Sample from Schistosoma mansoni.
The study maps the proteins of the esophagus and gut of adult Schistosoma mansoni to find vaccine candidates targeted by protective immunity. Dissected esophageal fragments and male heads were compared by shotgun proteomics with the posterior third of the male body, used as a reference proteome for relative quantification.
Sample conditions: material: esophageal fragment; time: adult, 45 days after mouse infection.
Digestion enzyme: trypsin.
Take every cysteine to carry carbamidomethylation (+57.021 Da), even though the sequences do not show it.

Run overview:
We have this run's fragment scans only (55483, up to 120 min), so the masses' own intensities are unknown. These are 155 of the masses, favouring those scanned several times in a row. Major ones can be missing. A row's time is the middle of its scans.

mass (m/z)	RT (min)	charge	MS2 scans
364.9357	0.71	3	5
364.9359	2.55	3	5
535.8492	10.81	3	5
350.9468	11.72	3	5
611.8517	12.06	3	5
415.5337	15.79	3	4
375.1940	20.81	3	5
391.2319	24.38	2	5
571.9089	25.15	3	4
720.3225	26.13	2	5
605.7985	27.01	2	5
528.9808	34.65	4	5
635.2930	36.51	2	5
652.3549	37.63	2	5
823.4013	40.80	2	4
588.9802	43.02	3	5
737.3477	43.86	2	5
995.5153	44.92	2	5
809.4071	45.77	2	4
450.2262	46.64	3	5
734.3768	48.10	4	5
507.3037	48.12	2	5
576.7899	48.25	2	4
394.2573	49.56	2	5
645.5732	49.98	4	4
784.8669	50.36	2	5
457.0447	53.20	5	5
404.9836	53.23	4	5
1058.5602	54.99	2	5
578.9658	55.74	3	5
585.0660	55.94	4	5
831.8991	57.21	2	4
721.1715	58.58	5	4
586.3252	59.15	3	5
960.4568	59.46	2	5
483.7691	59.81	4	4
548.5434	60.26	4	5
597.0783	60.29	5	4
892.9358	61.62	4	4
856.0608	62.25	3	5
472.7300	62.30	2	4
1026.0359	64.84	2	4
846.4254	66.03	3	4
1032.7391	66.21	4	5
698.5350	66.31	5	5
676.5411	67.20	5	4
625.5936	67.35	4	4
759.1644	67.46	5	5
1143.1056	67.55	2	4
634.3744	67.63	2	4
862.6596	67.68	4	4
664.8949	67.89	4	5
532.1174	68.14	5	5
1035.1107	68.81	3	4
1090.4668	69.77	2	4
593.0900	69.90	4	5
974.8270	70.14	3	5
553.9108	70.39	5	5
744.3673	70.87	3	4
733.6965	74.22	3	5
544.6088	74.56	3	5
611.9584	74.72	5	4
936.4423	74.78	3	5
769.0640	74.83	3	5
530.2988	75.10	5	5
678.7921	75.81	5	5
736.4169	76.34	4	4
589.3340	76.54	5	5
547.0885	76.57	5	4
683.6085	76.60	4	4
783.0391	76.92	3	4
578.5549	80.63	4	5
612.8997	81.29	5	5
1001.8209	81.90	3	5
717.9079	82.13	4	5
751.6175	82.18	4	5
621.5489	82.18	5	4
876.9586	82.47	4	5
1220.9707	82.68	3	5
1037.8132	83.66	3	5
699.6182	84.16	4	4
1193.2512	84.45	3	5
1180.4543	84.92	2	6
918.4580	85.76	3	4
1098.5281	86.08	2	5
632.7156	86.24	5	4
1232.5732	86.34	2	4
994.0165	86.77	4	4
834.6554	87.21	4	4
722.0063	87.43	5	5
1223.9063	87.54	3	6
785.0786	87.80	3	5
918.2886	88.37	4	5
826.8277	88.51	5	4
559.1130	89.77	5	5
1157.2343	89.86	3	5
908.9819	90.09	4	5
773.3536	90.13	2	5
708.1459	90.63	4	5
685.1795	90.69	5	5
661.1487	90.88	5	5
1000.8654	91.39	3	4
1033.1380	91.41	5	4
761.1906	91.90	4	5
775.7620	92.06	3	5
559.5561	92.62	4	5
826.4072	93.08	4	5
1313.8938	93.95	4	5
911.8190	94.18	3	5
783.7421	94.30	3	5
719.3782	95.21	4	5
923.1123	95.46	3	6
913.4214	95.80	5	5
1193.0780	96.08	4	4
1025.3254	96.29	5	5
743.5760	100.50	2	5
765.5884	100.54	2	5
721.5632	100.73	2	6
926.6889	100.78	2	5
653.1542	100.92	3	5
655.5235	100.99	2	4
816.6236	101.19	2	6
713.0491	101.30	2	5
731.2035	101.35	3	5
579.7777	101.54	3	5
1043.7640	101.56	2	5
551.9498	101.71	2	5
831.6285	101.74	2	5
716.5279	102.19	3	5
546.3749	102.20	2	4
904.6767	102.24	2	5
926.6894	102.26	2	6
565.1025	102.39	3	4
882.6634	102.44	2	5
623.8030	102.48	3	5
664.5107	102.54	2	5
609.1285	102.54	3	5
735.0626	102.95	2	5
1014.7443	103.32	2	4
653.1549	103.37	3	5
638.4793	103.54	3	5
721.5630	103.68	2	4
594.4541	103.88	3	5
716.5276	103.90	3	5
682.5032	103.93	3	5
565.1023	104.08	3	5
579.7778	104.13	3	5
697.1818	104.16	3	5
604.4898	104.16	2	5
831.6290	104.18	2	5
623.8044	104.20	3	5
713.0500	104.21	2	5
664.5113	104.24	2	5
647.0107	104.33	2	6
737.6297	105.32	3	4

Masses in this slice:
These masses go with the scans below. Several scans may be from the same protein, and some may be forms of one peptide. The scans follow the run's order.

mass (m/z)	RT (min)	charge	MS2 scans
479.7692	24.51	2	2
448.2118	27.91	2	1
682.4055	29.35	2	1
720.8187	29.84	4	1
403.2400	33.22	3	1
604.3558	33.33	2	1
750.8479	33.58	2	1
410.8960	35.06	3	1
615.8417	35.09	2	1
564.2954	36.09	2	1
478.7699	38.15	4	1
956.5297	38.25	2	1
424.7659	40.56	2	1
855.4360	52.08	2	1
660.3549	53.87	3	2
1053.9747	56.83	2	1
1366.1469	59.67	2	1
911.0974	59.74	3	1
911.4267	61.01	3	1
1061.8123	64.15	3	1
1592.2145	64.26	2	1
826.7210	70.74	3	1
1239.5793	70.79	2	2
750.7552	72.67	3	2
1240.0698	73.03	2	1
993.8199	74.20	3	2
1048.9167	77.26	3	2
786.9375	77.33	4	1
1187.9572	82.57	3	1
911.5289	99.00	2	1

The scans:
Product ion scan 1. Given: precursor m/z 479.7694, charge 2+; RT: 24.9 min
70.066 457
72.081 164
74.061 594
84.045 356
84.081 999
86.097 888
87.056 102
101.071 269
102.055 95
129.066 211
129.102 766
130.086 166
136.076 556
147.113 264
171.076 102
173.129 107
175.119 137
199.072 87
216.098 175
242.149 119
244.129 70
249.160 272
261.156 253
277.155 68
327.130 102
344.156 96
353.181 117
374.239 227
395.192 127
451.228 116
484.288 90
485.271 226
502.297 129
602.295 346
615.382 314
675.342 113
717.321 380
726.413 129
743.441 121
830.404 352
Top candidate: TNQLQLNK
P(correct): 0.99
From: Basement membrane-specific heparan sulfate proteoglycan core protein (A0A5K4F322)
Ions assigned: 74.061 is a1+ | 84.045 is imm Q-NH3 | 84.081 is imm K-NH3 | 86.097 is imm L/I | 87.056 is imm N | 101.071 is imm Q | 129.102 is y1-H2O+ | 130.086 is y1-NH3+ | 147.113 is y1+ | 199.072 is b2-NH3+ | 216.098 is b2+ | 244.129 is y2-NH3+ | 261.156 is y2+ | 327.130 is b3-NH3+ | 344.156 is b3+ | 374.239 is y3+ | 484.288 is y4-H2O+ | 485.271 is y4-NH3+ | 502.297 is y4+ | 615.382 is y5+ | 726.413 is y6-NH3+ | 743.441 is y6+

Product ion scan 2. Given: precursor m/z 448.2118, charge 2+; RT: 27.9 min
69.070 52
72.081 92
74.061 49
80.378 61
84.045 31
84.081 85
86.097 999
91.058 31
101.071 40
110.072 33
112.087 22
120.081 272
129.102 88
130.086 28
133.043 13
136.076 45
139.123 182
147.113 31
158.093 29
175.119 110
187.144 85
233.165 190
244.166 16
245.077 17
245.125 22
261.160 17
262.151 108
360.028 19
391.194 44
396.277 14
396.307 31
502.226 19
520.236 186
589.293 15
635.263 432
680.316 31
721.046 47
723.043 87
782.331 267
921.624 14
Top candidate: IFDEESR
P(correct): 0.99
From: Basement membrane-specific heparan sulfate proteoglycan core protein (A0A5K4F322)
Ions assigned: 84.045 is imm E-H2O | 86.097 is imm L/I | 112.087 is imm R-NH3 | 120.081 is imm F | 158.093 is y1-NH3+ | 175.119 is y1+ | 233.165 is a2+ | 245.077 is internal DE | 245.125 is y2-NH3+ | 261.160 is b2+ | 262.151 is y2+ | 391.194 is y3+ | 502.226 is y4-H2O+ | 520.236 is y4+ | 635.263 is y5+ | 782.331 is y6+

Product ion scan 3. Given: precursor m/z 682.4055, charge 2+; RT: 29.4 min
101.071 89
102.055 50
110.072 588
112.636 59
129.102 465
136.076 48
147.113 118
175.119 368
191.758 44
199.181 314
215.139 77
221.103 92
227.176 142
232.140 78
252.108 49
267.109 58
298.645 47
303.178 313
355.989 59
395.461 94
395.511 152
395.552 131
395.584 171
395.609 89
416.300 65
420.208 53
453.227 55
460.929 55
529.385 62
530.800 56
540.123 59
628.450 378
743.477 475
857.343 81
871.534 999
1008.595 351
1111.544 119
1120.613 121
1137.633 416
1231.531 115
Top candidate: LIEHQDVIIKR
P(correct): 0.99
From: Basement membrane-specific heparan sulfate proteoglycan core protein (A0A5K4F322)
Ions assigned: 101.071 is imm Q | 102.055 is imm E | 110.072 is imm H | 175.119 is y1+ | 199.181 is a2+ | 227.176 is b2+ | 267.109 is internal EH | 416.300 is y3+ | 529.385 is y4+ | 628.450 is y5+ | 743.477 is y6+ | 871.534 is y7+ | 1008.595 is y8+ | 1120.613 is y9-NH3+ | 1137.633 is y9+

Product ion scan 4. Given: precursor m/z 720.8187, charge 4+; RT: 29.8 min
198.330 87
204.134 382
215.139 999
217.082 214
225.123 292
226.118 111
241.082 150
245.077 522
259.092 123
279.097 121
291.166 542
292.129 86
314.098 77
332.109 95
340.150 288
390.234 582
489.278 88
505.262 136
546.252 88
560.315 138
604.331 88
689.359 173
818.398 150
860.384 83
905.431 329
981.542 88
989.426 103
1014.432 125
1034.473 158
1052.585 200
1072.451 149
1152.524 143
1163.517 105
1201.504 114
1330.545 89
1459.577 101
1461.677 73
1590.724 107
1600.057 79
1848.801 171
Top candidate: EIDESSNKEEEEEEQERGEVDVSGK
P(correct): 0.90
From: Basement membrane-specific heparan sulfate proteoglycan core protein (A0A5K4F322)
Ions assigned: 204.134 is y2+ | 215.139 is a2+ | 217.082 is internal ES | 225.123 is b2-H2O+ | 241.082 is internal EE-H2O | 245.077 is internal DE | 259.092 is internal EE | 291.166 is y3+ | 314.098 is internal DES-H2O | 332.109 is internal DES | 340.150 is b3-H2O+ | 390.234 is y4+ | 505.262 is y5+ | 604.331 is y6+ | 860.384 is y15++ | 989.426 is y17++ | 1014.432 is b9-H2O+ | 1330.545 is b23-NH3++ | 1461.677 is y13+ | 1590.724 is y14+ | 1848.801 is y16+
Probable co-eluting peptide: YDEESEEASNLR, 2+, precursor 721.31. Ions: 279.097 is b2+ | 489.278 is y4+ | 560.315 is y5+ | 689.359 is y6+ | 818.398 is y7+ | 905.431 is y8+ | 1034.473 is y9+ | 1163.517 is y10+

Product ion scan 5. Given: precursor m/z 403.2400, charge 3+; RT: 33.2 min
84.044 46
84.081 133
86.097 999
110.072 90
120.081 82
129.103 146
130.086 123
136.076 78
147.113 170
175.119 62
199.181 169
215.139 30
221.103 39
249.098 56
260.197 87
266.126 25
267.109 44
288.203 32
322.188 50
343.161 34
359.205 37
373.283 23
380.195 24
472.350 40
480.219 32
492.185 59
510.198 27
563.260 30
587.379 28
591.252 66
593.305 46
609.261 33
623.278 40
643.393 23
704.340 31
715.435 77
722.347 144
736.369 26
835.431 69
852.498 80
Against scan 3, this peptide measures about 156.10 Da lighter. Shifted by that mass: scan 3's y3+ to 260.197 (y2+ here), y4+ to 373.283 (y3+ here), y5+ to 472.350 (y4+ here), y6+ to 587.379 (y5+ here), y7+ to 715.435 (y6+ here).
Top candidate: LIEHQDVIIK
P(correct): 0.99
From: Basement membrane-specific heparan sulfate proteoglycan core protein (A0A5K4F322)
Ions assigned: 84.044 is imm E-H2O | 84.081 is imm K-NH3 | 86.097 is imm L/I | 110.072 is imm H | 129.103 is y1-H2O+ | 130.086 is y1-NH3+ | 147.113 is y1+ | 199.181 is a2+ | 249.098 is internal EH-H2O | 260.197 is y2+ | 266.126 is internal HQ | 267.109 is internal EH | 343.161 is internal QDV | 373.283 is y3+ | 380.195 is internal IEH | 472.350 is y4+ | 480.219 is internal HQDV | 510.198 is internal EHQD | 587.379 is y5+ | 715.435 is y6+ | 736.369 is b6+ | 835.431 is b7+ | 852.498 is y7+

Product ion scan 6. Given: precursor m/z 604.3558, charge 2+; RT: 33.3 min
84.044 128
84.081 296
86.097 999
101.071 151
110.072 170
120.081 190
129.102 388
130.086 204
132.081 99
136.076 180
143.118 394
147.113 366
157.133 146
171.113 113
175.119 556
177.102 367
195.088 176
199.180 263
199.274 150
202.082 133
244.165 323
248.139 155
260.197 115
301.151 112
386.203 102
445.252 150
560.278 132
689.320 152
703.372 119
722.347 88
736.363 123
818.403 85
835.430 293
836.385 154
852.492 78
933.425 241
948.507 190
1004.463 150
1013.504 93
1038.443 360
Same neutral mass as scan 5, in a different charge state and at about the same time. Recurring here: that scan's b6+, b7+, y1+, y2+ and y7+.
Top candidate: LIEHQDVIIK
P(correct): 0.99
From: Basement membrane-specific heparan sulfate proteoglycan core protein (A0A5K4F322)
Ions assigned: 84.044 is imm E-H2O | 84.081 is imm K-NH3 | 86.097 is imm L/I | 101.071 is imm Q | 110.072 is imm H | 129.102 is y1-H2O+ | 130.086 is y1-NH3+ | 147.113 is y1+ | 199.180 is a2+ | 260.197 is y2+ | 736.363 is b6+ | 818.403 is b7-NH3+ | 835.430 is b7+ | 852.492 is y7+ | 948.507 is b8+
Probable co-eluting peptide: AVSDFEDGNVR, 2+, precursor 604.78. Ions: 171.113 is b2+ | 175.119 is y1+ | 445.252 is y4+ | 560.278 is y5+ | 689.320 is y6+ | 836.385 is y7+ | 1038.443 is y9+

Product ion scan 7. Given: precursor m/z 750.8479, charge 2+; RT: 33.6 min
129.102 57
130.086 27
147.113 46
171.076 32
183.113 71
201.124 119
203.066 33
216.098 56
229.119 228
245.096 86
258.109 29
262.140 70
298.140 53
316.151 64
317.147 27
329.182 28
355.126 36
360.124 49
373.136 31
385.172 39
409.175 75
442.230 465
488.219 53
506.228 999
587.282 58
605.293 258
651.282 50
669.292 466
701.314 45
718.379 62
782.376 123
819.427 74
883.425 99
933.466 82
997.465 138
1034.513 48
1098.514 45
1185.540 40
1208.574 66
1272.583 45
Top candidate: IDSSTNTIYPM(ox)DK
P(correct): 0.99
From: Basement membrane-specific heparan sulfate proteoglycan core protein (A0A5K4F322)
Ions assigned: 129.102 is y1-H2O+ | 130.086 is y1-NH3+ | 147.113 is y1+ | 201.124 is a2+ | 203.066 is internal DS | 216.098 is internal TN | 229.119 is b2+ | 245.096 is internal PM(ox) | 262.140 is y2+ | 298.140 is b3-H2O+ | 316.151 is b3+ | 317.147 is internal TNT | 329.182 is internal NTI | 360.124 is internal PM(ox)D | 385.172 is b4-H2O+ | 409.175 is y3+ | 442.230 is y4-CH4SO+ | 488.219 is y4-H2O+ | 506.228 is y4+ | 605.293 is y5-CH4SO+ | 651.282 is y5-H2O+ | 669.292 is y5+ | 701.314 is b7-H2O+ | 718.379 is y6-CH4SO+ | 782.376 is y6+ | 819.427 is y7-CH4SO+ | 883.425 is y7+ | 933.466 is y8-CH4SO+ | 997.465 is y8+ | 1034.513 is y9-CH4SO+ | 1098.514 is y9+ | 1185.540 is y10+ | 1208.574 is y11-CH4SO+ | 1272.583 is y11+

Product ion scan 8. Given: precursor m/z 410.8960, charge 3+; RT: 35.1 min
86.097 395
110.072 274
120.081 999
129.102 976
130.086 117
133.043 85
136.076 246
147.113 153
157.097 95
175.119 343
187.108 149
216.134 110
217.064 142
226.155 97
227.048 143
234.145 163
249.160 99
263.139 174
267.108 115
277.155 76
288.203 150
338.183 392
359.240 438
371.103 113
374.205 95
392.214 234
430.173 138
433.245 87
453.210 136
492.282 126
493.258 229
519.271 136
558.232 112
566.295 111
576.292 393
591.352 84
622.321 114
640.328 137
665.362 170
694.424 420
Top candidate: SKLYVFTGTSK
P(correct): 0.99
From: Basement membrane-specific heparan sulfate proteoglycan core protein (A0A5K4F322)
Ions assigned: 86.097 is imm L/I | 120.081 is imm F | 129.102 is y1-H2O+ | 130.086 is y1-NH3+ | 136.076 is imm Y | 147.113 is y1+ | 216.134 is b2+ | 234.145 is y2+ | 374.205 is y4-H2O+ | 392.214 is y4+ | 492.282 is b4+ | 493.258 is y5+ | 591.352 is b5+ | 622.321 is y6-H2O+ | 640.328 is y6+

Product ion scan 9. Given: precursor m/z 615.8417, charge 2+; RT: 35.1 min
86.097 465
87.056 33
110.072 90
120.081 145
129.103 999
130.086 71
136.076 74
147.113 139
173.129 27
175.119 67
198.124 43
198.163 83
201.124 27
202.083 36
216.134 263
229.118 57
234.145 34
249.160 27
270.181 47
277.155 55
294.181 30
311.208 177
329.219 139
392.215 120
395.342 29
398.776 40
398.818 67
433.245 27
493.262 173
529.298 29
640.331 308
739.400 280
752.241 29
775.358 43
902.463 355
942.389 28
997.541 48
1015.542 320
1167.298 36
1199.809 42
Same neutral mass as scan 8, at another charge and at about the same time. Shared peaks include that scan's b2+, y1+, y2+, y4+, y5+ and y6+.
Top candidate: SKLYVFTGTSK
P(correct): 0.99
From: Basement membrane-specific heparan sulfate proteoglycan core protein (A0A5K4F322)
Ions assigned: 86.097 is imm L/I | 120.081 is imm F | 129.103 is y1-H2O+ | 130.086 is y1-NH3+ | 136.076 is imm Y | 147.113 is y1+ | 198.124 is b2-H2O+ | 216.134 is b2+ | 234.145 is y2+ | 249.160 is internal LY-CO | 277.155 is internal LY | 311.208 is b3-H2O+ | 329.219 is b3+ | 392.215 is y4+ | 493.262 is y5+ | 640.331 is y6+ | 739.400 is y7+ | 902.463 is y8+ | 997.541 is b9+ | 1015.542 is y9+

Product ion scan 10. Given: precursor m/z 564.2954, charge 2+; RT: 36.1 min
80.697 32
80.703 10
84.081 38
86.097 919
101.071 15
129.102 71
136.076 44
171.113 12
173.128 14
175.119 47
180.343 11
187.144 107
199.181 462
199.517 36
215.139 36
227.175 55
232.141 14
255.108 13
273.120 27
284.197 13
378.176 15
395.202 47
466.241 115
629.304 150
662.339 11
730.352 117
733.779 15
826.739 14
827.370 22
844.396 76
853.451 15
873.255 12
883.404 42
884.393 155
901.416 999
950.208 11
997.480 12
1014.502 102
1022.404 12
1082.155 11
Top candidate: LIGNTYAYGR
P(correct): 0.99
From: Basement membrane-specific heparan sulfate proteoglycan core protein (A0A5K4F322)
Ions assigned: 86.097 is imm L/I | 136.076 is imm Y | 171.113 is internal IG | 175.119 is y1+ | 199.181 is a2+ | 227.175 is b2+ | 232.141 is y2+ | 255.108 is internal GNT-H2O | 273.120 is internal GNT | 284.197 is b3+ | 378.176 is y3-NH3+ | 395.202 is y3+ | 466.241 is y4+ | 629.304 is y5+ | 730.352 is y6+ | 827.370 is y7-NH3+ | 844.396 is y7+ | 883.404 is y8-H2O+ | 884.393 is y8-NH3+ | 901.416 is y8+ | 997.480 is y9-NH3+ | 1014.502 is y9+

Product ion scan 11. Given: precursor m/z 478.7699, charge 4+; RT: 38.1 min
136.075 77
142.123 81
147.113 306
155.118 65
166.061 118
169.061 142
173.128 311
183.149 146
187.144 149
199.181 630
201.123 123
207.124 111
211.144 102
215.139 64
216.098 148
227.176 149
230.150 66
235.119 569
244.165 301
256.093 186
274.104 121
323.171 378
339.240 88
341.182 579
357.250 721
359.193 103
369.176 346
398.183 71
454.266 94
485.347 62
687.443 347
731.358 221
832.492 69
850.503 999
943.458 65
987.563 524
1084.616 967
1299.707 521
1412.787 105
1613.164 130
Top candidate: EGSLIITNPHYTTKPLK
P(correct): 0.99
From: Basement membrane-specific heparan sulfate proteoglycan core protein (A0A5K4F322)
Ions assigned: 136.075 is imm Y | 147.113 is y1+ | 169.061 is b2-H2O+ | 173.128 is internal SL-CO | 183.149 is internal PL-CO | 187.144 is internal IT-CO | 199.181 is internal LI-CO | 201.123 is internal SL | 207.124 is internal PH-CO | 211.144 is internal PL | 215.139 is internal IT | 216.098 is internal TN | 227.176 is internal LI | 230.150 is internal TK | 235.119 is internal PH | 256.093 is b3-H2O+ | 274.104 is b3+ | 339.240 is y3-H2O+ | 357.250 is y3+ | 369.176 is b4-H2O+ | 398.183 is internal PHY | 485.347 is y4+ | 687.443 is y6+ | 832.492 is y7-H2O+ | 850.503 is y7+ | 987.563 is y8+ | 1084.616 is y9+ | 1299.707 is y11+ | 1412.787 is y12+

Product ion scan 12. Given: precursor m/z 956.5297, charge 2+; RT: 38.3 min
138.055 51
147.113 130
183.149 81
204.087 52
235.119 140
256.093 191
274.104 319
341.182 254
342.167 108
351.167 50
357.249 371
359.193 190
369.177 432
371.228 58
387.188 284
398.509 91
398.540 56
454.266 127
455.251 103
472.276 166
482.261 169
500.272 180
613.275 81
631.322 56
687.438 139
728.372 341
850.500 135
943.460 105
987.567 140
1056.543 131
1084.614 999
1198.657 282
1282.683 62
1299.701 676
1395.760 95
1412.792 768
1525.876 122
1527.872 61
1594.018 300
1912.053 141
The same neutral mass as scan 11, in a different charge state and at about the same time. Shared peaks include scan 11's y1+, y3+, y6+, y7+, y8+, y9+, y11+ and y12+.
Top candidate: EGSLIITNPHYTTKPLK
P(correct): 0.99
From: Basement membrane-specific heparan sulfate proteoglycan core protein (A0A5K4F322)
Ions assigned: 147.113 is y1+ | 235.119 is internal PH | 256.093 is b3-H2O+ | 274.104 is b3+ | 357.249 is y3+ | 359.193 is a4+ | 369.177 is b4-H2O+ | 371.228 is internal GSLI | 387.188 is b4+ | 472.276 is a5+ | 482.261 is b5-H2O+ | 500.272 is b5+ | 687.438 is y6+ | 728.372 is internal PHYTTK | 850.500 is y7+ | 987.567 is y8+ | 1084.614 is y9+ | 1198.657 is y10+ | 1282.683 is y11-NH3+ | 1299.701 is y11+ | 1395.760 is y12-NH3+ | 1412.792 is y12+ | 1525.876 is y13+ | 1912.053 is p+

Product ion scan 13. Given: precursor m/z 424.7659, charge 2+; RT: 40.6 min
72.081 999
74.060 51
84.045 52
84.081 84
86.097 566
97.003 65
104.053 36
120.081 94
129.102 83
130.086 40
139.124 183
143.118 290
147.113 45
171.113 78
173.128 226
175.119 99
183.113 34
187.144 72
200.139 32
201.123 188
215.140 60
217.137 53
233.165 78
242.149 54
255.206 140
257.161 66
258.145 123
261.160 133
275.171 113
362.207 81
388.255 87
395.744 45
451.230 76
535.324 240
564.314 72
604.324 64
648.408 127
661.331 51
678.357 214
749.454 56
Top candidate: VTIFIQK
P(correct): 0.99
From: Basement membrane-specific heparan sulfate proteoglycan core protein (A0A5K4F322)
Ions assigned: 72.081 is imm V | 74.060 is imm T | 84.045 is imm Q-NH3 | 84.081 is imm K-NH3 | 86.097 is imm L/I | 120.081 is imm F | 129.102 is y1-H2O+ | 130.086 is y1-NH3+ | 147.113 is y1+ | 173.128 is a2+ | 183.113 is b2-H2O+ | 187.144 is internal TI-CO | 201.123 is b2+ | 215.140 is internal TI | 233.165 is internal IF-CO | 242.149 is internal IQ | 257.161 is y2-H2O+ | 258.145 is y2-NH3+ | 261.160 is internal IF | 275.171 is y2+ | 362.207 is internal TIF | 388.255 is y3+ | 535.324 is y4+ | 648.408 is y5+ | 749.454 is y6+

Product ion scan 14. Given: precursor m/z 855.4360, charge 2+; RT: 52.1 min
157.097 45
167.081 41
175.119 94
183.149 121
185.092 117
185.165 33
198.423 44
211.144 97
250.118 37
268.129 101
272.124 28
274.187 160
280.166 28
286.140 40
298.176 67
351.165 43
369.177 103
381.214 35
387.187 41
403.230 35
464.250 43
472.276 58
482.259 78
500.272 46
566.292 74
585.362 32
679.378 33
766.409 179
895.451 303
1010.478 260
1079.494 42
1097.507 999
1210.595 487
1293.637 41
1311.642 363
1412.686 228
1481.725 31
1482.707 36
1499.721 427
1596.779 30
Top candidate: LPSTTLSDESIYEVR
P(correct): 0.99
From: Basement membrane-specific heparan sulfate proteoglycan core protein (A0A5K4F322)
Ions assigned: 157.097 is internal PS-CO | 167.081 is internal PS-H2O | 175.119 is y1+ | 183.149 is a2+ | 185.092 is internal PS | 211.144 is b2+ | 268.129 is internal PST-H2O | 274.187 is y2+ | 280.166 is b3-H2O+ | 286.140 is internal PST | 298.176 is b3+ | 381.214 is b4-H2O+ | 387.187 is internal PSTT | 403.230 is y3+ | 472.276 is a5+ | 482.259 is b5-H2O+ | 500.272 is b5+ | 566.292 is y4+ | 679.378 is y5+ | 766.409 is y6+ | 895.451 is y7+ | 1010.478 is y8+ | 1079.494 is y9-H2O+ | 1097.507 is y9+ | 1210.595 is y10+ | 1293.637 is y11-H2O+ | 1311.642 is y11+ | 1412.686 is y12+ | 1482.707 is y13-NH3+ | 1499.721 is y13+ | 1596.779 is y14+

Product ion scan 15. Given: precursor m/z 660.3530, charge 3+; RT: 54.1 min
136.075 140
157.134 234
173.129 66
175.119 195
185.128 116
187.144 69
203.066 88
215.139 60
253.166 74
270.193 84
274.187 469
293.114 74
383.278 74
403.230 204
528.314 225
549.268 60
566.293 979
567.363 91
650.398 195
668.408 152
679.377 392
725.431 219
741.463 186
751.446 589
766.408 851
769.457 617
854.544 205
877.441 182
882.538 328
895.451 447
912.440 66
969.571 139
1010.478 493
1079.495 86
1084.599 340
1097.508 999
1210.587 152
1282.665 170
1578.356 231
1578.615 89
Compared with scan 14, this peptide measures about 269.18 Da heavier. Recurring here: that scan's y3+, y4+, y5+, y6+, y7+, y8+, y9+ and y10+. Shifted by that mass: scan 14's b3+ to 567.363 (b5+ here), b5+ to 769.457 (b7+ here).
Top candidate: LRLPSTTLSDESIYEVR
P(correct): 0.99
From: Basement membrane-specific heparan sulfate proteoglycan core protein (A0A5K4F322)
Ions assigned: 136.075 is imm Y | 175.119 is y1+ | 187.144 is internal TL-CO | 203.066 is internal SD | 215.139 is internal TL | 253.166 is b2-NH3+ | 270.193 is b2+ | 274.187 is y2+ | 293.114 is internal YE | 383.278 is b3+ | 403.230 is y3+ | 566.293 is y4+ | 567.363 is b5+ | 650.398 is b6-H2O+ | 668.408 is b6+ | 679.377 is y5+ | 741.463 is a7+ | 751.446 is b7-H2O+ | 766.408 is y6+ | 769.457 is b7+ | 854.544 is a8+ | 877.441 is y7-H2O+ | 882.538 is b8+ | 895.451 is y7+ | 969.571 is b9+ | 1010.478 is y8+ | 1079.495 is y9-H2O+ | 1084.599 is b10+ | 1097.508 is y9+ | 1210.587 is y10+ | 1282.665 is b12-H2O+

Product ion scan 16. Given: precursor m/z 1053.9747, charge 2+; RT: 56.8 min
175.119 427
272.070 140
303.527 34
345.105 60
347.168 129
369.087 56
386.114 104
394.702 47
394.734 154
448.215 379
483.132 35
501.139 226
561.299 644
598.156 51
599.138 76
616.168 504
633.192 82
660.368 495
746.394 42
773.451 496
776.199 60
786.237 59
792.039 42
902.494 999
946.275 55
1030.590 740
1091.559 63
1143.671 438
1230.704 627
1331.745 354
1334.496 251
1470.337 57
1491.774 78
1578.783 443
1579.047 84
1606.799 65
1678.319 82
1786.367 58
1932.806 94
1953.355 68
Top candidate: CQ(-nh3)NDDCTSLKEIVLTGDR
P(correct): 0.55
Other contenders: CQN(-nh3)DDCTSLKEIVLTGDR [0.20]
Too few site-determining ions to place the modification firmly.
From: Basement membrane-specific heparan sulfate proteoglycan core protein (A0A5K4F322), if the peptide is right
Ions assigned (best match): 175.119 is y1+ | 272.070 is b2+ | 345.105 is internal NDD | 347.168 is y3+ | 369.087 is b3-NH3+ | 386.114 is b3+ | 448.215 is y4+ | 483.132 is b4-H2O+ | 501.139 is b4+ | 561.299 is y5+ | 598.156 is b5-H2O+ | 599.138 is b5-NH3+ | 616.168 is b5+ | 660.368 is y6+ | 746.394 is y13++ | 773.451 is y7+ | 776.199 is b6+ | 902.494 is y8+ | 946.275 is b8-H2O+ | 1030.590 is y9+ | 1143.671 is y10+ | 1230.704 is y11+ | 1331.745 is y12+ | 1334.496 is b11+ | 1491.774 is y13+ | 1606.799 is y14+

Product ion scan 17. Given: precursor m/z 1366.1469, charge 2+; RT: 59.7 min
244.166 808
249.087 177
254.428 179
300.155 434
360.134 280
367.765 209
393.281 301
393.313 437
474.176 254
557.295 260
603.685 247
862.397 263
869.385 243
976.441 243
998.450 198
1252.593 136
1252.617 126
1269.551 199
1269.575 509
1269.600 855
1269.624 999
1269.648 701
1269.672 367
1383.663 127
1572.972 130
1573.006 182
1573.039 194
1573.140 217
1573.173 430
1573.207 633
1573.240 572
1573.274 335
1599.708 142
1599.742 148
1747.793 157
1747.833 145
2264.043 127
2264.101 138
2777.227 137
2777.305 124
Top candidate: ALDLNCQAVFTDNPPVNNNDQFPK
P(correct): 0.90
From: Basement membrane-specific heparan sulfate proteoglycan core protein (A0A5K4F322)
Ions assigned: 244.166 is y2+ | 300.155 is b3+ | 360.134 is internal CQA | 474.176 is internal NCQA | 862.397 is y7+ | 869.385 is b8-NH3+ | 976.441 is y8+ | 1252.593 is y11-NH3+ | 1269.624 is y11+ | 1383.663 is y12+ | 1599.742 is y14+

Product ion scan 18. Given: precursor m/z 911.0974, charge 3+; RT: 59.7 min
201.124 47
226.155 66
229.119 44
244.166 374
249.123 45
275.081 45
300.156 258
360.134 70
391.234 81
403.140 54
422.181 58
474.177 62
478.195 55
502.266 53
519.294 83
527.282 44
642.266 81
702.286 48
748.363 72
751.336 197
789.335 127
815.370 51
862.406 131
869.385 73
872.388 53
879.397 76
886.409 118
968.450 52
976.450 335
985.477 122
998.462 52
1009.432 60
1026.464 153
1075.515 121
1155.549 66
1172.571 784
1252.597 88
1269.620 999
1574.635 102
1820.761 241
Same neutral mass as scan 17, in a different charge state and at about the same time. Shared peaks include that scan's b3+, y2+, y7+, y8+ and y11+.
Top candidate: ALDLNCQAVFTDNPPVNNNDQFPK
P(correct): 0.99
From: Basement membrane-specific heparan sulfate proteoglycan core protein (A0A5K4F322)
Ions assigned: 201.124 is internal LD-CO | 226.155 is y2-H2O+ | 229.119 is internal LD | 244.166 is y2+ | 249.123 is internal FT | 275.081 is internal NC | 300.156 is b3+ | 360.134 is internal CQA | 391.234 is y3+ | 403.140 is internal NCQ | 474.177 is internal NCQA | 478.195 is internal FTDN | 502.266 is y4-NH3+ | 519.294 is y4+ | 527.282 is b5+ | 748.363 is y6+ | 815.370 is b7+ | 862.406 is y7+ | 869.385 is b8-NH3+ | 886.409 is b8+ | 968.450 is b9-NH3+ | 976.450 is y8+ | 985.477 is b9+ | 1075.515 is y9+ | 1155.549 is y10-NH3+ | 1172.571 is y10+ | 1252.597 is y11-NH3+ | 1269.620 is y11+

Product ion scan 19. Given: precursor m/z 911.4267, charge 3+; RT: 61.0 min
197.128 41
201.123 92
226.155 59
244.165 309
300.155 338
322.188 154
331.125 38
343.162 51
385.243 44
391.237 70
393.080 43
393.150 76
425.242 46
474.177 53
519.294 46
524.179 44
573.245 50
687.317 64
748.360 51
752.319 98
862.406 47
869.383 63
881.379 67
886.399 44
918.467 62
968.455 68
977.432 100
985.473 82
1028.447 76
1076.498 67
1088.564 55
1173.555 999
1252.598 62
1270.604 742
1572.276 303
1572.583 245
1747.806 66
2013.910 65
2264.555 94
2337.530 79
Against scan 17, this peptide measures about 0.98 Da heavier. Recurring here: that scan's b3+, y2+ and y7+. Shifted by that mass: that scan's y8+ to 977.432, y11+ to 1270.604.
Top candidate: ALDLNCQAVFTDNPPVN(deam)NNDQFPK
P(correct): 0.95
Other contenders: ALDLNCQAVFTDNPPVNN(deam)NDQFPK [0.05]
Too few site-determining ions to place the modification firmly.
From: Basement membrane-specific heparan sulfate proteoglycan core protein (A0A5K4F322)
Ions assigned (best match): 197.128 is internal PV | 226.155 is y2-H2O+ | 244.165 is y2+ | 300.155 is b3+ | 331.125 is internal TDN | 343.162 is internal DLN | 391.237 is y3+ | 474.177 is internal NCQA | 519.294 is y4+ | 687.317 is b6+ | 748.360 is y6+ | 862.406 is y7+ | 869.383 is b8-NH3+ | 886.399 is b8+ | 968.455 is b9-NH3+ | 977.432 is y8+ | 985.473 is b9+ | 1076.498 is y9+ | 1173.555 is y10+ | 1252.598 is y11-H2O+ | 1270.604 is y11+ | 1747.806 is y15+

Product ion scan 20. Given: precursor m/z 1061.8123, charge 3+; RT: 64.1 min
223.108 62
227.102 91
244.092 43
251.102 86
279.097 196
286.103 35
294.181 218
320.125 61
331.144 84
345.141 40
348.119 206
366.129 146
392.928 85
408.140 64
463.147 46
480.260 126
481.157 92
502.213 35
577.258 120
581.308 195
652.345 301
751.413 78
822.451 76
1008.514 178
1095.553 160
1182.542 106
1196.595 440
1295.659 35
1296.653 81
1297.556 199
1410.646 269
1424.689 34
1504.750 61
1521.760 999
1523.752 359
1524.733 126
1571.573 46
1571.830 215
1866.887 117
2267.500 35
Top candidate: DSYDSTQDYELGCKPEVTSGEAVATWFK
P(correct): 0.98
From: Basement membrane-specific heparan sulfate proteoglycan core protein (A0A5K4F322)
Ions assigned: 223.108 is internal SY-CO | 227.102 is internal PE | 244.092 is internal QD | 251.102 is internal SY | 279.097 is internal YD | 294.181 is y2+ | 331.144 is internal LGC | 345.141 is internal TQD | 348.119 is b3-H2O+ | 366.129 is b3+ | 408.140 is internal DYE | 463.147 is b4-H2O+ | 480.260 is y3+ | 481.157 is b4+ | 581.308 is y4+ | 652.345 is y5+ | 751.413 is y6+ | 822.451 is y7+ | 1008.514 is y9+ | 1095.553 is y10+ | 1196.595 is y11+ | 1295.659 is y12+ | 1521.760 is y14+

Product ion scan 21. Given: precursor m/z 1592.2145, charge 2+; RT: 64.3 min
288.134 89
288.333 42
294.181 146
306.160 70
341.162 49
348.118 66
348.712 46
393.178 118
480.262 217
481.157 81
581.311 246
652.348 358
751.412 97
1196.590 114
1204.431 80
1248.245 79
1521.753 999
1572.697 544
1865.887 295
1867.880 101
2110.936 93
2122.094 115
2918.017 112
Same neutral mass as scan 20, at another charge and at about the same time. The peaks in common include that scan's b4+, y2+, y3+, y4+, y5+, y6+, y11+ and y14+.
Top candidate: DSYDSTQDYELGCKPEVTSGEAVATWFK
P(correct): 0.90
From: Basement membrane-specific heparan sulfate proteoglycan core protein (A0A5K4F322)
Ions assigned: 288.134 is internal TW | 294.181 is y2+ | 348.118 is b3-H2O+ | 480.262 is y3+ | 481.157 is b4+ | 581.311 is y4+ | 652.348 is y5+ | 751.412 is y6+ | 1196.590 is y11+ | 1204.431 is b10+ | 1521.753 is y14+

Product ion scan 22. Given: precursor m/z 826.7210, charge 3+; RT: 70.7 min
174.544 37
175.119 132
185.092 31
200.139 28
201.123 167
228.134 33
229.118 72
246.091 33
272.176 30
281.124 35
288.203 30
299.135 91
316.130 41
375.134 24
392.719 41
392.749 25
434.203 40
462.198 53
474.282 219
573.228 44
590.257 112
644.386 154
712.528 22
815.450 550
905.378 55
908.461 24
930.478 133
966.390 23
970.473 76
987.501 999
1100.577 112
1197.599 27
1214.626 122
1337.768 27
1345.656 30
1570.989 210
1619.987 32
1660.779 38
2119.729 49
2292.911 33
Top candidate: VEPSNYQWEMNLGDGNGIWIR
P(correct): 0.99
From: Basement membrane-specific heparan sulfate proteoglycan core protein (A0A5K4F322)
Ions assigned: 175.119 is y1+ | 185.092 is internal PS | 200.139 is internal NL-CO | 201.123 is a2+ | 228.134 is internal NL | 229.118 is b2+ | 246.091 is internal MN | 281.124 is internal PSN-H2O | 288.203 is y2+ | 299.135 is internal PSN | 316.130 is internal WE | 375.134 is internal EMN | 462.198 is internal PSNY | 474.282 is y3+ | 590.257 is internal PSNYQ | 644.386 is y5+ | 815.450 is y7+ | 930.478 is y8+ | 970.473 is y9-NH3+ | 987.501 is y9+ | 1100.577 is y10+ | 1197.599 is y11-NH3+ | 1214.626 is y11+ | 1345.656 is y12+ | 1660.779 is y14+

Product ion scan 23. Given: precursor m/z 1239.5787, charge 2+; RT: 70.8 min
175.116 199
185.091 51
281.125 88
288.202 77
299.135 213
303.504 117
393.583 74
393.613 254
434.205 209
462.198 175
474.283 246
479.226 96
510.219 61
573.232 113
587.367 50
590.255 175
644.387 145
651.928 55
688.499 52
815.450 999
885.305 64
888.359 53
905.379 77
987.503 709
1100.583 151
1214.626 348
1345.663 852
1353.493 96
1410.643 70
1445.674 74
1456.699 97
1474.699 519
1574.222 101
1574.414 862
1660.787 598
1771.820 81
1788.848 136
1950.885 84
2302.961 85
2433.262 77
The same neutral mass as scan 22, at another charge and at about the same time. Shared peaks include scan 22's y3+, y5+, y7+, y9+, y10+, y11+, y12+ and y14+.
Top candidate: VEPSNYQWEMNLGDGNGIWIR
P(correct): 0.99
From: Basement membrane-specific heparan sulfate proteoglycan core protein (A0A5K4F322)
Ions assigned: 175.116 is y1+ | 185.091 is internal PS | 281.125 is internal PSN-H2O | 288.202 is y2+ | 299.135 is internal PSN | 462.198 is internal PSNY | 474.283 is y3+ | 510.219 is b5-NH3+ | 587.367 is y4+ | 590.255 is internal PSNYQ | 644.387 is y5+ | 815.450 is y7+ | 987.503 is y9+ | 1100.583 is y10+ | 1214.626 is y11+ | 1345.663 is y12+ | 1456.699 is y13-H2O+ | 1474.699 is y13+ | 1660.787 is y14+ | 1771.820 is y15-NH3+ | 1788.848 is y15+

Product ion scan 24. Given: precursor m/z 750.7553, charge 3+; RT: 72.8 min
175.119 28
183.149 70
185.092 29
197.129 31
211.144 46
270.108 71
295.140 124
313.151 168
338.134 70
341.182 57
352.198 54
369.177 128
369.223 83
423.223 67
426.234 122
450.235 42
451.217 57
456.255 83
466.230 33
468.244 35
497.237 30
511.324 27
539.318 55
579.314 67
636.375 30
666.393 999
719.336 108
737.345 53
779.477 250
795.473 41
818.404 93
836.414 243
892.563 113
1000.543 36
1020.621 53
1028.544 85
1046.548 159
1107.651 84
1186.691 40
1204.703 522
Top candidate: QPEIPGDVPIPSQLLPISPPR
P(correct): 0.99
From: Basement membrane-specific heparan sulfate proteoglycan core protein (A0A5K4F322)
Ions assigned: 175.119 is y1+ | 183.149 is internal IP-CO | 185.092 is internal PS | 197.129 is internal VP | 211.144 is internal IP | 270.108 is internal PGD | 295.140 is internal PSQ-H2O | 313.151 is internal PSQ | 338.134 is b3-NH3+ | 352.198 is y3-NH3+ | 369.177 is internal PGDV | 369.223 is y3+ | 426.234 is internal IPSQ | 450.235 is b4-H2O+ | 451.217 is b4-NH3+ | 456.255 is y4+ | 466.230 is internal PGDVP | 468.244 is b4+ | 539.318 is internal PSQLL | 579.314 is internal PGDVPI | 636.375 is internal PIPSQL | 666.393 is y6+ | 719.336 is b7-H2O+ | 737.345 is b7+ | 779.477 is y7+ | 818.404 is b8-H2O+ | 836.414 is b8+ | 892.563 is y8+ | 1020.621 is y9+ | 1028.544 is b10-H2O+ | 1046.548 is b10+ | 1107.651 is y10+ | 1186.691 is y11-H2O+ | 1204.703 is y11+

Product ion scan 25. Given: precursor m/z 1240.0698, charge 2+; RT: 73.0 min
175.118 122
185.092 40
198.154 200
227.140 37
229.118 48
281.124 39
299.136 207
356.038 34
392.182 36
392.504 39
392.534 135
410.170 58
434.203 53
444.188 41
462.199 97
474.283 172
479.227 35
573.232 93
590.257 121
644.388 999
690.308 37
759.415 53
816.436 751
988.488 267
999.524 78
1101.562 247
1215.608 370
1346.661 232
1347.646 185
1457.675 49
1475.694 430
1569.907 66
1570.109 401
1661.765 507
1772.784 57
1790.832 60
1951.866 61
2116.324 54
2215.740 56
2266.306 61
Against scan 23, the neutral mass is about 0.98 Da heavier. Recurring here: scan 23's y1+, y3+ and y5+. Shifted by that mass: scan 23's y7+ to 816.436, y9+ to 988.488, y10+ to 1101.562, y11+ to 1215.608, y12+ to 1346.661.
Top candidate: VEPSNYQWEMNLGDGN(deam)GIWIR
P(correct): 0.99
From: Basement membrane-specific heparan sulfate proteoglycan core protein (A0A5K4F322)
Ions assigned: 175.118 is y1+ | 185.092 is internal PS | 229.118 is b2+ | 281.124 is internal PSN-H2O | 299.136 is internal PSN | 444.188 is internal QWE | 462.199 is internal PSNY | 474.283 is y3+ | 590.257 is internal PSNYQ | 644.388 is y5+ | 690.308 is b6+ | 759.415 is y6+ | 816.436 is y7+ | 988.488 is y9+ | 1101.562 is y10+ | 1215.608 is y11+ | 1346.661 is y12+ | 1457.675 is y13-H2O+ | 1475.694 is y13+ | 1661.765 is y14+ | 1772.784 is y15-NH3+

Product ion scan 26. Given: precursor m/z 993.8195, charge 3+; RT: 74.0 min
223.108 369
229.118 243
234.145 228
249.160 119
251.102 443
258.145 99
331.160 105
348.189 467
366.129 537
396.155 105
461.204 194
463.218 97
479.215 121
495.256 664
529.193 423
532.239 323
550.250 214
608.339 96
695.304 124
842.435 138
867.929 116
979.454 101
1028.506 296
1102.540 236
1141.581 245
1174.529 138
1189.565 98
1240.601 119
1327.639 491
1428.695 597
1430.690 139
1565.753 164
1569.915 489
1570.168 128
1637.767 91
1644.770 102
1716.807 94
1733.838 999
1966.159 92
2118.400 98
Top candidate: YSYDLAYISGLPAHTGELGESFIFNSK
P(correct): 0.99
From: Basement membrane-specific heparan sulfate proteoglycan core protein (A0A5K4F322)
Ions assigned: 223.108 is a2+ | 229.118 is internal DL | 234.145 is y2+ | 251.102 is b2+ | 258.145 is internal ISG | 331.160 is y3-NH3+ | 348.189 is y3+ | 366.129 is internal SYD | 396.155 is b3-H2O+ | 463.218 is internal YDLA | 479.215 is internal SYDL | 495.256 is y4+ | 529.193 is b4+ | 608.339 is y5+ | 695.304 is b6-H2O+ | 842.435 is y7+ | 1028.506 is y9+ | 1141.581 is y10+ | 1327.639 is y12+ | 1428.695 is y13+ | 1565.753 is y14+ | 1716.807 is y16-NH3+ | 1733.838 is y16+

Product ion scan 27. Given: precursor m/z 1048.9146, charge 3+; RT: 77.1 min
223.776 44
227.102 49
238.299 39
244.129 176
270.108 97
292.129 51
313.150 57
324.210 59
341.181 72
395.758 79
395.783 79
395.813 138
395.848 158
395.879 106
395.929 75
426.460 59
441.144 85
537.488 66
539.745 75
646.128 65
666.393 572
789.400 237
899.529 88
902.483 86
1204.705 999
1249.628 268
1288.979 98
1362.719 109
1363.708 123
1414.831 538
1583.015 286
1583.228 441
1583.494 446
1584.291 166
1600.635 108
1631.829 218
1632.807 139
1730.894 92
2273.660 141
Relative to scan 24, this peptide measures about 894.48 Da heavier. Recurring here: scan 24's y6+ and y11+. Moved by the same mass: scan 24's b4+ to 1362.719 (b10+ here), b7+ to 1631.829 (b13+ here), b8+ to 1730.894 (b14+ here).
Top candidate: LIWYYRQPEIPGDVPIPSQLLPISPPR
P(correct): 0.60
From: Basement membrane-specific heparan sulfate proteoglycan core protein (A0A5K4F322), if the peptide is right
Ions assigned: 227.102 is internal PE | 270.108 is internal PGD | 313.150 is internal PSQ | 666.393 is y6+ | 1204.705 is y11+ | 1249.628 is b9+ | 1362.719 is b10+ | 1414.831 is y13+ | 1631.829 is b13+ | 1730.894 is b14+

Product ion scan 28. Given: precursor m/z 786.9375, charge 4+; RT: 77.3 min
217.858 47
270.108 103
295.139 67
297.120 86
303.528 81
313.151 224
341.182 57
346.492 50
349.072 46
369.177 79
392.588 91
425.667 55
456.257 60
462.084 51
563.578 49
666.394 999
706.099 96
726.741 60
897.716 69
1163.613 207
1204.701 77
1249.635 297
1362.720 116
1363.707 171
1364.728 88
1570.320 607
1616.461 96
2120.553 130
Relative to scan 24, this peptide measures about 894.48 Da heavier. Shared peaks include scan 24's y4+, y6+ and y11+. Shifted by that mass: that scan's b4+ to 1362.720 (b10+ here).
Top candidate: LIWYYRQPEIPGDVPIPSQLLPISPPR
P(correct): 0.60
From: Basement membrane-specific heparan sulfate proteoglycan core protein (A0A5K4F322), if the peptide is right
Ions assigned: 270.108 is internal PGD | 295.139 is internal PSQ-H2O | 313.151 is internal PSQ | 369.177 is internal PGDV | 456.257 is y4+ | 666.394 is y6+ | 1204.701 is y11+ | 1249.635 is b9+ | 1362.720 is b10+

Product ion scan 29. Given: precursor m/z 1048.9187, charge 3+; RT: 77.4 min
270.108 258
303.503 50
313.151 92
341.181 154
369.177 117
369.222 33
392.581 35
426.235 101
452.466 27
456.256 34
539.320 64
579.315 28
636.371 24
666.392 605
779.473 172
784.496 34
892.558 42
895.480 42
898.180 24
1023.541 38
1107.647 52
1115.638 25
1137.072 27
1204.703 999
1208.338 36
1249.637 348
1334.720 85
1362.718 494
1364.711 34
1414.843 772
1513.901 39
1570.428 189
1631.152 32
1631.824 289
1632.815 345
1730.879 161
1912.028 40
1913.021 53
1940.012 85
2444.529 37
Compared with scan 24, the neutral mass is about 894.49 Da heavier. Shared peaks include that scan's y3+, y4+, y6+, y7+, y8+, y10+ and y11+. Shifted by that mass: that scan's b4+ to 1362.718 (b10+ here), b7+ to 1631.824 (b13+ here), b8+ to 1730.879 (b14+ here).
Top candidate: LIWYYRQPEIPGDVPIPSQLLPISPPR
P(correct): 0.90
From: Basement membrane-specific heparan sulfate proteoglycan core protein (A0A5K4F322)
Ions assigned: 270.108 is internal PGD | 313.151 is internal PSQ | 369.177 is internal PGDV | 369.222 is y3+ | 426.235 is internal IPSQ | 456.256 is y4+ | 539.320 is internal PSQLL | 579.315 is internal PGDVPI | 636.371 is internal PIPSQL | 666.392 is y6+ | 779.473 is y7+ | 892.558 is y8+ | 895.480 is b6+ | 1023.541 is b7+ | 1107.647 is y10+ | 1204.703 is y11+ | 1249.637 is b9+ | 1334.720 is a10+ | 1362.718 is b10+ | 1414.843 is y13+ | 1513.901 is y14+ | 1631.824 is b13+ | 1632.815 is b13+ 13C | 1730.879 is b14+

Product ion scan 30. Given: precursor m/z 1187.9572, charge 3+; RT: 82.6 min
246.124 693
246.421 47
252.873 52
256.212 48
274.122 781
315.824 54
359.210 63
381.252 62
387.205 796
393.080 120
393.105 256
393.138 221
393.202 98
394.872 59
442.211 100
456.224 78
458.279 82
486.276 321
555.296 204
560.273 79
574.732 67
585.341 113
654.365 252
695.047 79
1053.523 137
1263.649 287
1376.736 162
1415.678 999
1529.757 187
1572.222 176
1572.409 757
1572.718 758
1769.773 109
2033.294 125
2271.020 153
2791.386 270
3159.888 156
Top candidate: CIIVVSVPIPVDIELRDDLPPIQEYGSSYFK
P(correct): 0.60
From: Basement membrane-specific heparan sulfate proteoglycan core protein (A0A5K4F322), if the peptide is right
Ions assigned: 246.124 is a2+ | 274.122 is b2+ | 359.210 is a3+ | 387.205 is b3+ | 458.279 is a4+ | 486.276 is b4+ | 585.341 is b5+ | 654.365 is b6-H2O+ | 1415.678 is y12+ | 2791.386 is y24+

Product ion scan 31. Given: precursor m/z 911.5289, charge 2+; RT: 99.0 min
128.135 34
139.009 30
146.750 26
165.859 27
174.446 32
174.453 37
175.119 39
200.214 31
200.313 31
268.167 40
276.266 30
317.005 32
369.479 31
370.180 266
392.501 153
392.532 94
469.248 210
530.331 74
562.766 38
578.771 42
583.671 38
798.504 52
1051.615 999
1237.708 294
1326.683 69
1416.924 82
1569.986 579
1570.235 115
Top candidate: CIIVVSVPIPVDIELR
P(correct): 0.90
From: Basement membrane-specific heparan sulfate proteoglycan core protein (A0A5K4F322)
Ions assigned: 175.119 is y1+ | 530.331 is y4+ | 1051.615 is y9+ | 1237.708 is y11+

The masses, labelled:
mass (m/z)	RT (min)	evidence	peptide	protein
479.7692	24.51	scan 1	TNQLQLNK	Basement membrane-specific heparan sulfate proteoglycan core protein (A0A5K4F322)
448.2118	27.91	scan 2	IFDEESR	Basement membrane-specific heparan sulfate proteoglycan core protein (A0A5K4F322)
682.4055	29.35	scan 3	LIEHQDVIIKR	Basement membrane-specific heparan sulfate proteoglycan core protein (A0A5K4F322)
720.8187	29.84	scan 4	EIDESSNKEEEEEEQERGEVDVSGK	Basement membrane-specific heparan sulfate proteoglycan core protein (A0A5K4F322)
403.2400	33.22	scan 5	LIEHQDVIIK	Basement membrane-specific heparan sulfate proteoglycan core protein (A0A5K4F322)
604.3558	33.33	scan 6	LIEHQDVIIK	Basement membrane-specific heparan sulfate proteoglycan core protein (A0A5K4F322)
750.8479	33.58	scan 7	IDSSTNTIYPM(ox)DK	Basement membrane-specific heparan sulfate proteoglycan core protein (A0A5K4F322)
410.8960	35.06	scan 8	SKLYVFTGTSK	Basement membrane-specific heparan sulfate proteoglycan core protein (A0A5K4F322)
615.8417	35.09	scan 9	SKLYVFTGTSK	Basement membrane-specific heparan sulfate proteoglycan core protein (A0A5K4F322)
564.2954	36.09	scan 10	LIGNTYAYGR	Basement membrane-specific heparan sulfate proteoglycan core protein (A0A5K4F322)
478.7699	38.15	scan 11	EGSLIITNPHYTTKPLK	Basement membrane-specific heparan sulfate proteoglycan core protein (A0A5K4F322)
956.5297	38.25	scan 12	EGSLIITNPHYTTKPLK	Basement membrane-specific heparan sulfate proteoglycan core protein (A0A5K4F322)
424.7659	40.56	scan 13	VTIFIQK	Basement membrane-specific heparan sulfate proteoglycan core protein (A0A5K4F322)
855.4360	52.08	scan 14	LPSTTLSDESIYEVR	Basement membrane-specific heparan sulfate proteoglycan core protein (A0A5K4F322)
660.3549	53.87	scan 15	LRLPSTTLSDESIYEVR	Basement membrane-specific heparan sulfate proteoglycan core protein (A0A5K4F322)
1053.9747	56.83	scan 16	CQ(-nh3)NDDCTSLKEIVLTGDR (uncertain)	Basement membrane-specific heparan sulfate proteoglycan core protein (A0A5K4F322), if the peptide is right
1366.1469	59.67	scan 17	ALDLNCQAVFTDNPPVNNNDQFPK	Basement membrane-specific heparan sulfate proteoglycan core protein (A0A5K4F322)
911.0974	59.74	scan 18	ALDLNCQAVFTDNPPVNNNDQFPK	Basement membrane-specific heparan sulfate proteoglycan core protein (A0A5K4F322)
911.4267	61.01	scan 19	ALDLNCQAVFTDNPPVN(deam)NNDQFPK (site uncertain)	Basement membrane-specific heparan sulfate proteoglycan core protein (A0A5K4F322)
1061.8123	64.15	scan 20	DSYDSTQDYELGCKPEVTSGEAVATWFK	Basement membrane-specific heparan sulfate proteoglycan core protein (A0A5K4F322)
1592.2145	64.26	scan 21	DSYDSTQDYELGCKPEVTSGEAVATWFK	Basement membrane-specific heparan sulfate proteoglycan core protein (A0A5K4F322)
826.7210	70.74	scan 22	VEPSNYQWEMNLGDGNGIWIR	Basement membrane-specific heparan sulfate proteoglycan core protein (A0A5K4F322)
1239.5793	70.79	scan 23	VEPSNYQWEMNLGDGNGIWIR	Basement membrane-specific heparan sulfate proteoglycan core protein (A0A5K4F322)
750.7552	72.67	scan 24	QPEIPGDVPIPSQLLPISPPR	Basement membrane-specific heparan sulfate proteoglycan core protein (A0A5K4F322)
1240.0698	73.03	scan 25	VEPSNYQWEMNLGDGN(deam)GIWIR	Basement membrane-specific heparan sulfate proteoglycan core protein (A0A5K4F322)
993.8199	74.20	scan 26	YSYDLAYISGLPAHTGELGESFIFNSK	Basement membrane-specific heparan sulfate proteoglycan core protein (A0A5K4F322)
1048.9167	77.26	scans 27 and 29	LIWYYRQPEIPGDVPIPSQLLPISPPR	Basement membrane-specific heparan sulfate proteoglycan core protein (A0A5K4F322)
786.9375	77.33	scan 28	LIWYYRQPEIPGDVPIPSQLLPISPPR (uncertain)	Basement membrane-specific heparan sulfate proteoglycan core protein (A0A5K4F322), if the peptide is right
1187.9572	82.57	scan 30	CIIVVSVPIPVDIELRDDLPPIQEYGSSYFK (uncertain)	Basement membrane-specific heparan sulfate proteoglycan core protein (A0A5K4F322), if the peptide is right
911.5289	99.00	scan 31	CIIVVSVPIPVDIELR	Basement membrane-specific heparan sulfate proteoglycan core protein (A0A5K4F322)

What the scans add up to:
- Scans 1, 2, 3, 4, 5, 6, 7, 8, 9, 10, 11, 12, 13, 14, 15, 17, 18, 19, 20, 21, 22, 23, 24, 25, 26, 29 and 31: 19 peptides of Basement membrane-specific heparan sulfate proteoglycan core protein (A0A5K4F322). These scans cover residues 6027-6070, 6079-6103, 6235-6250, 6321-6333, 6345-6395, 6442-6448, 6457-6474, 6489-6509, 6525-6549, 6598-6625, 6674-6684 and 6738-6747 of its 6807 residues. Scans 16, 27, 28 and 30 may belong here too.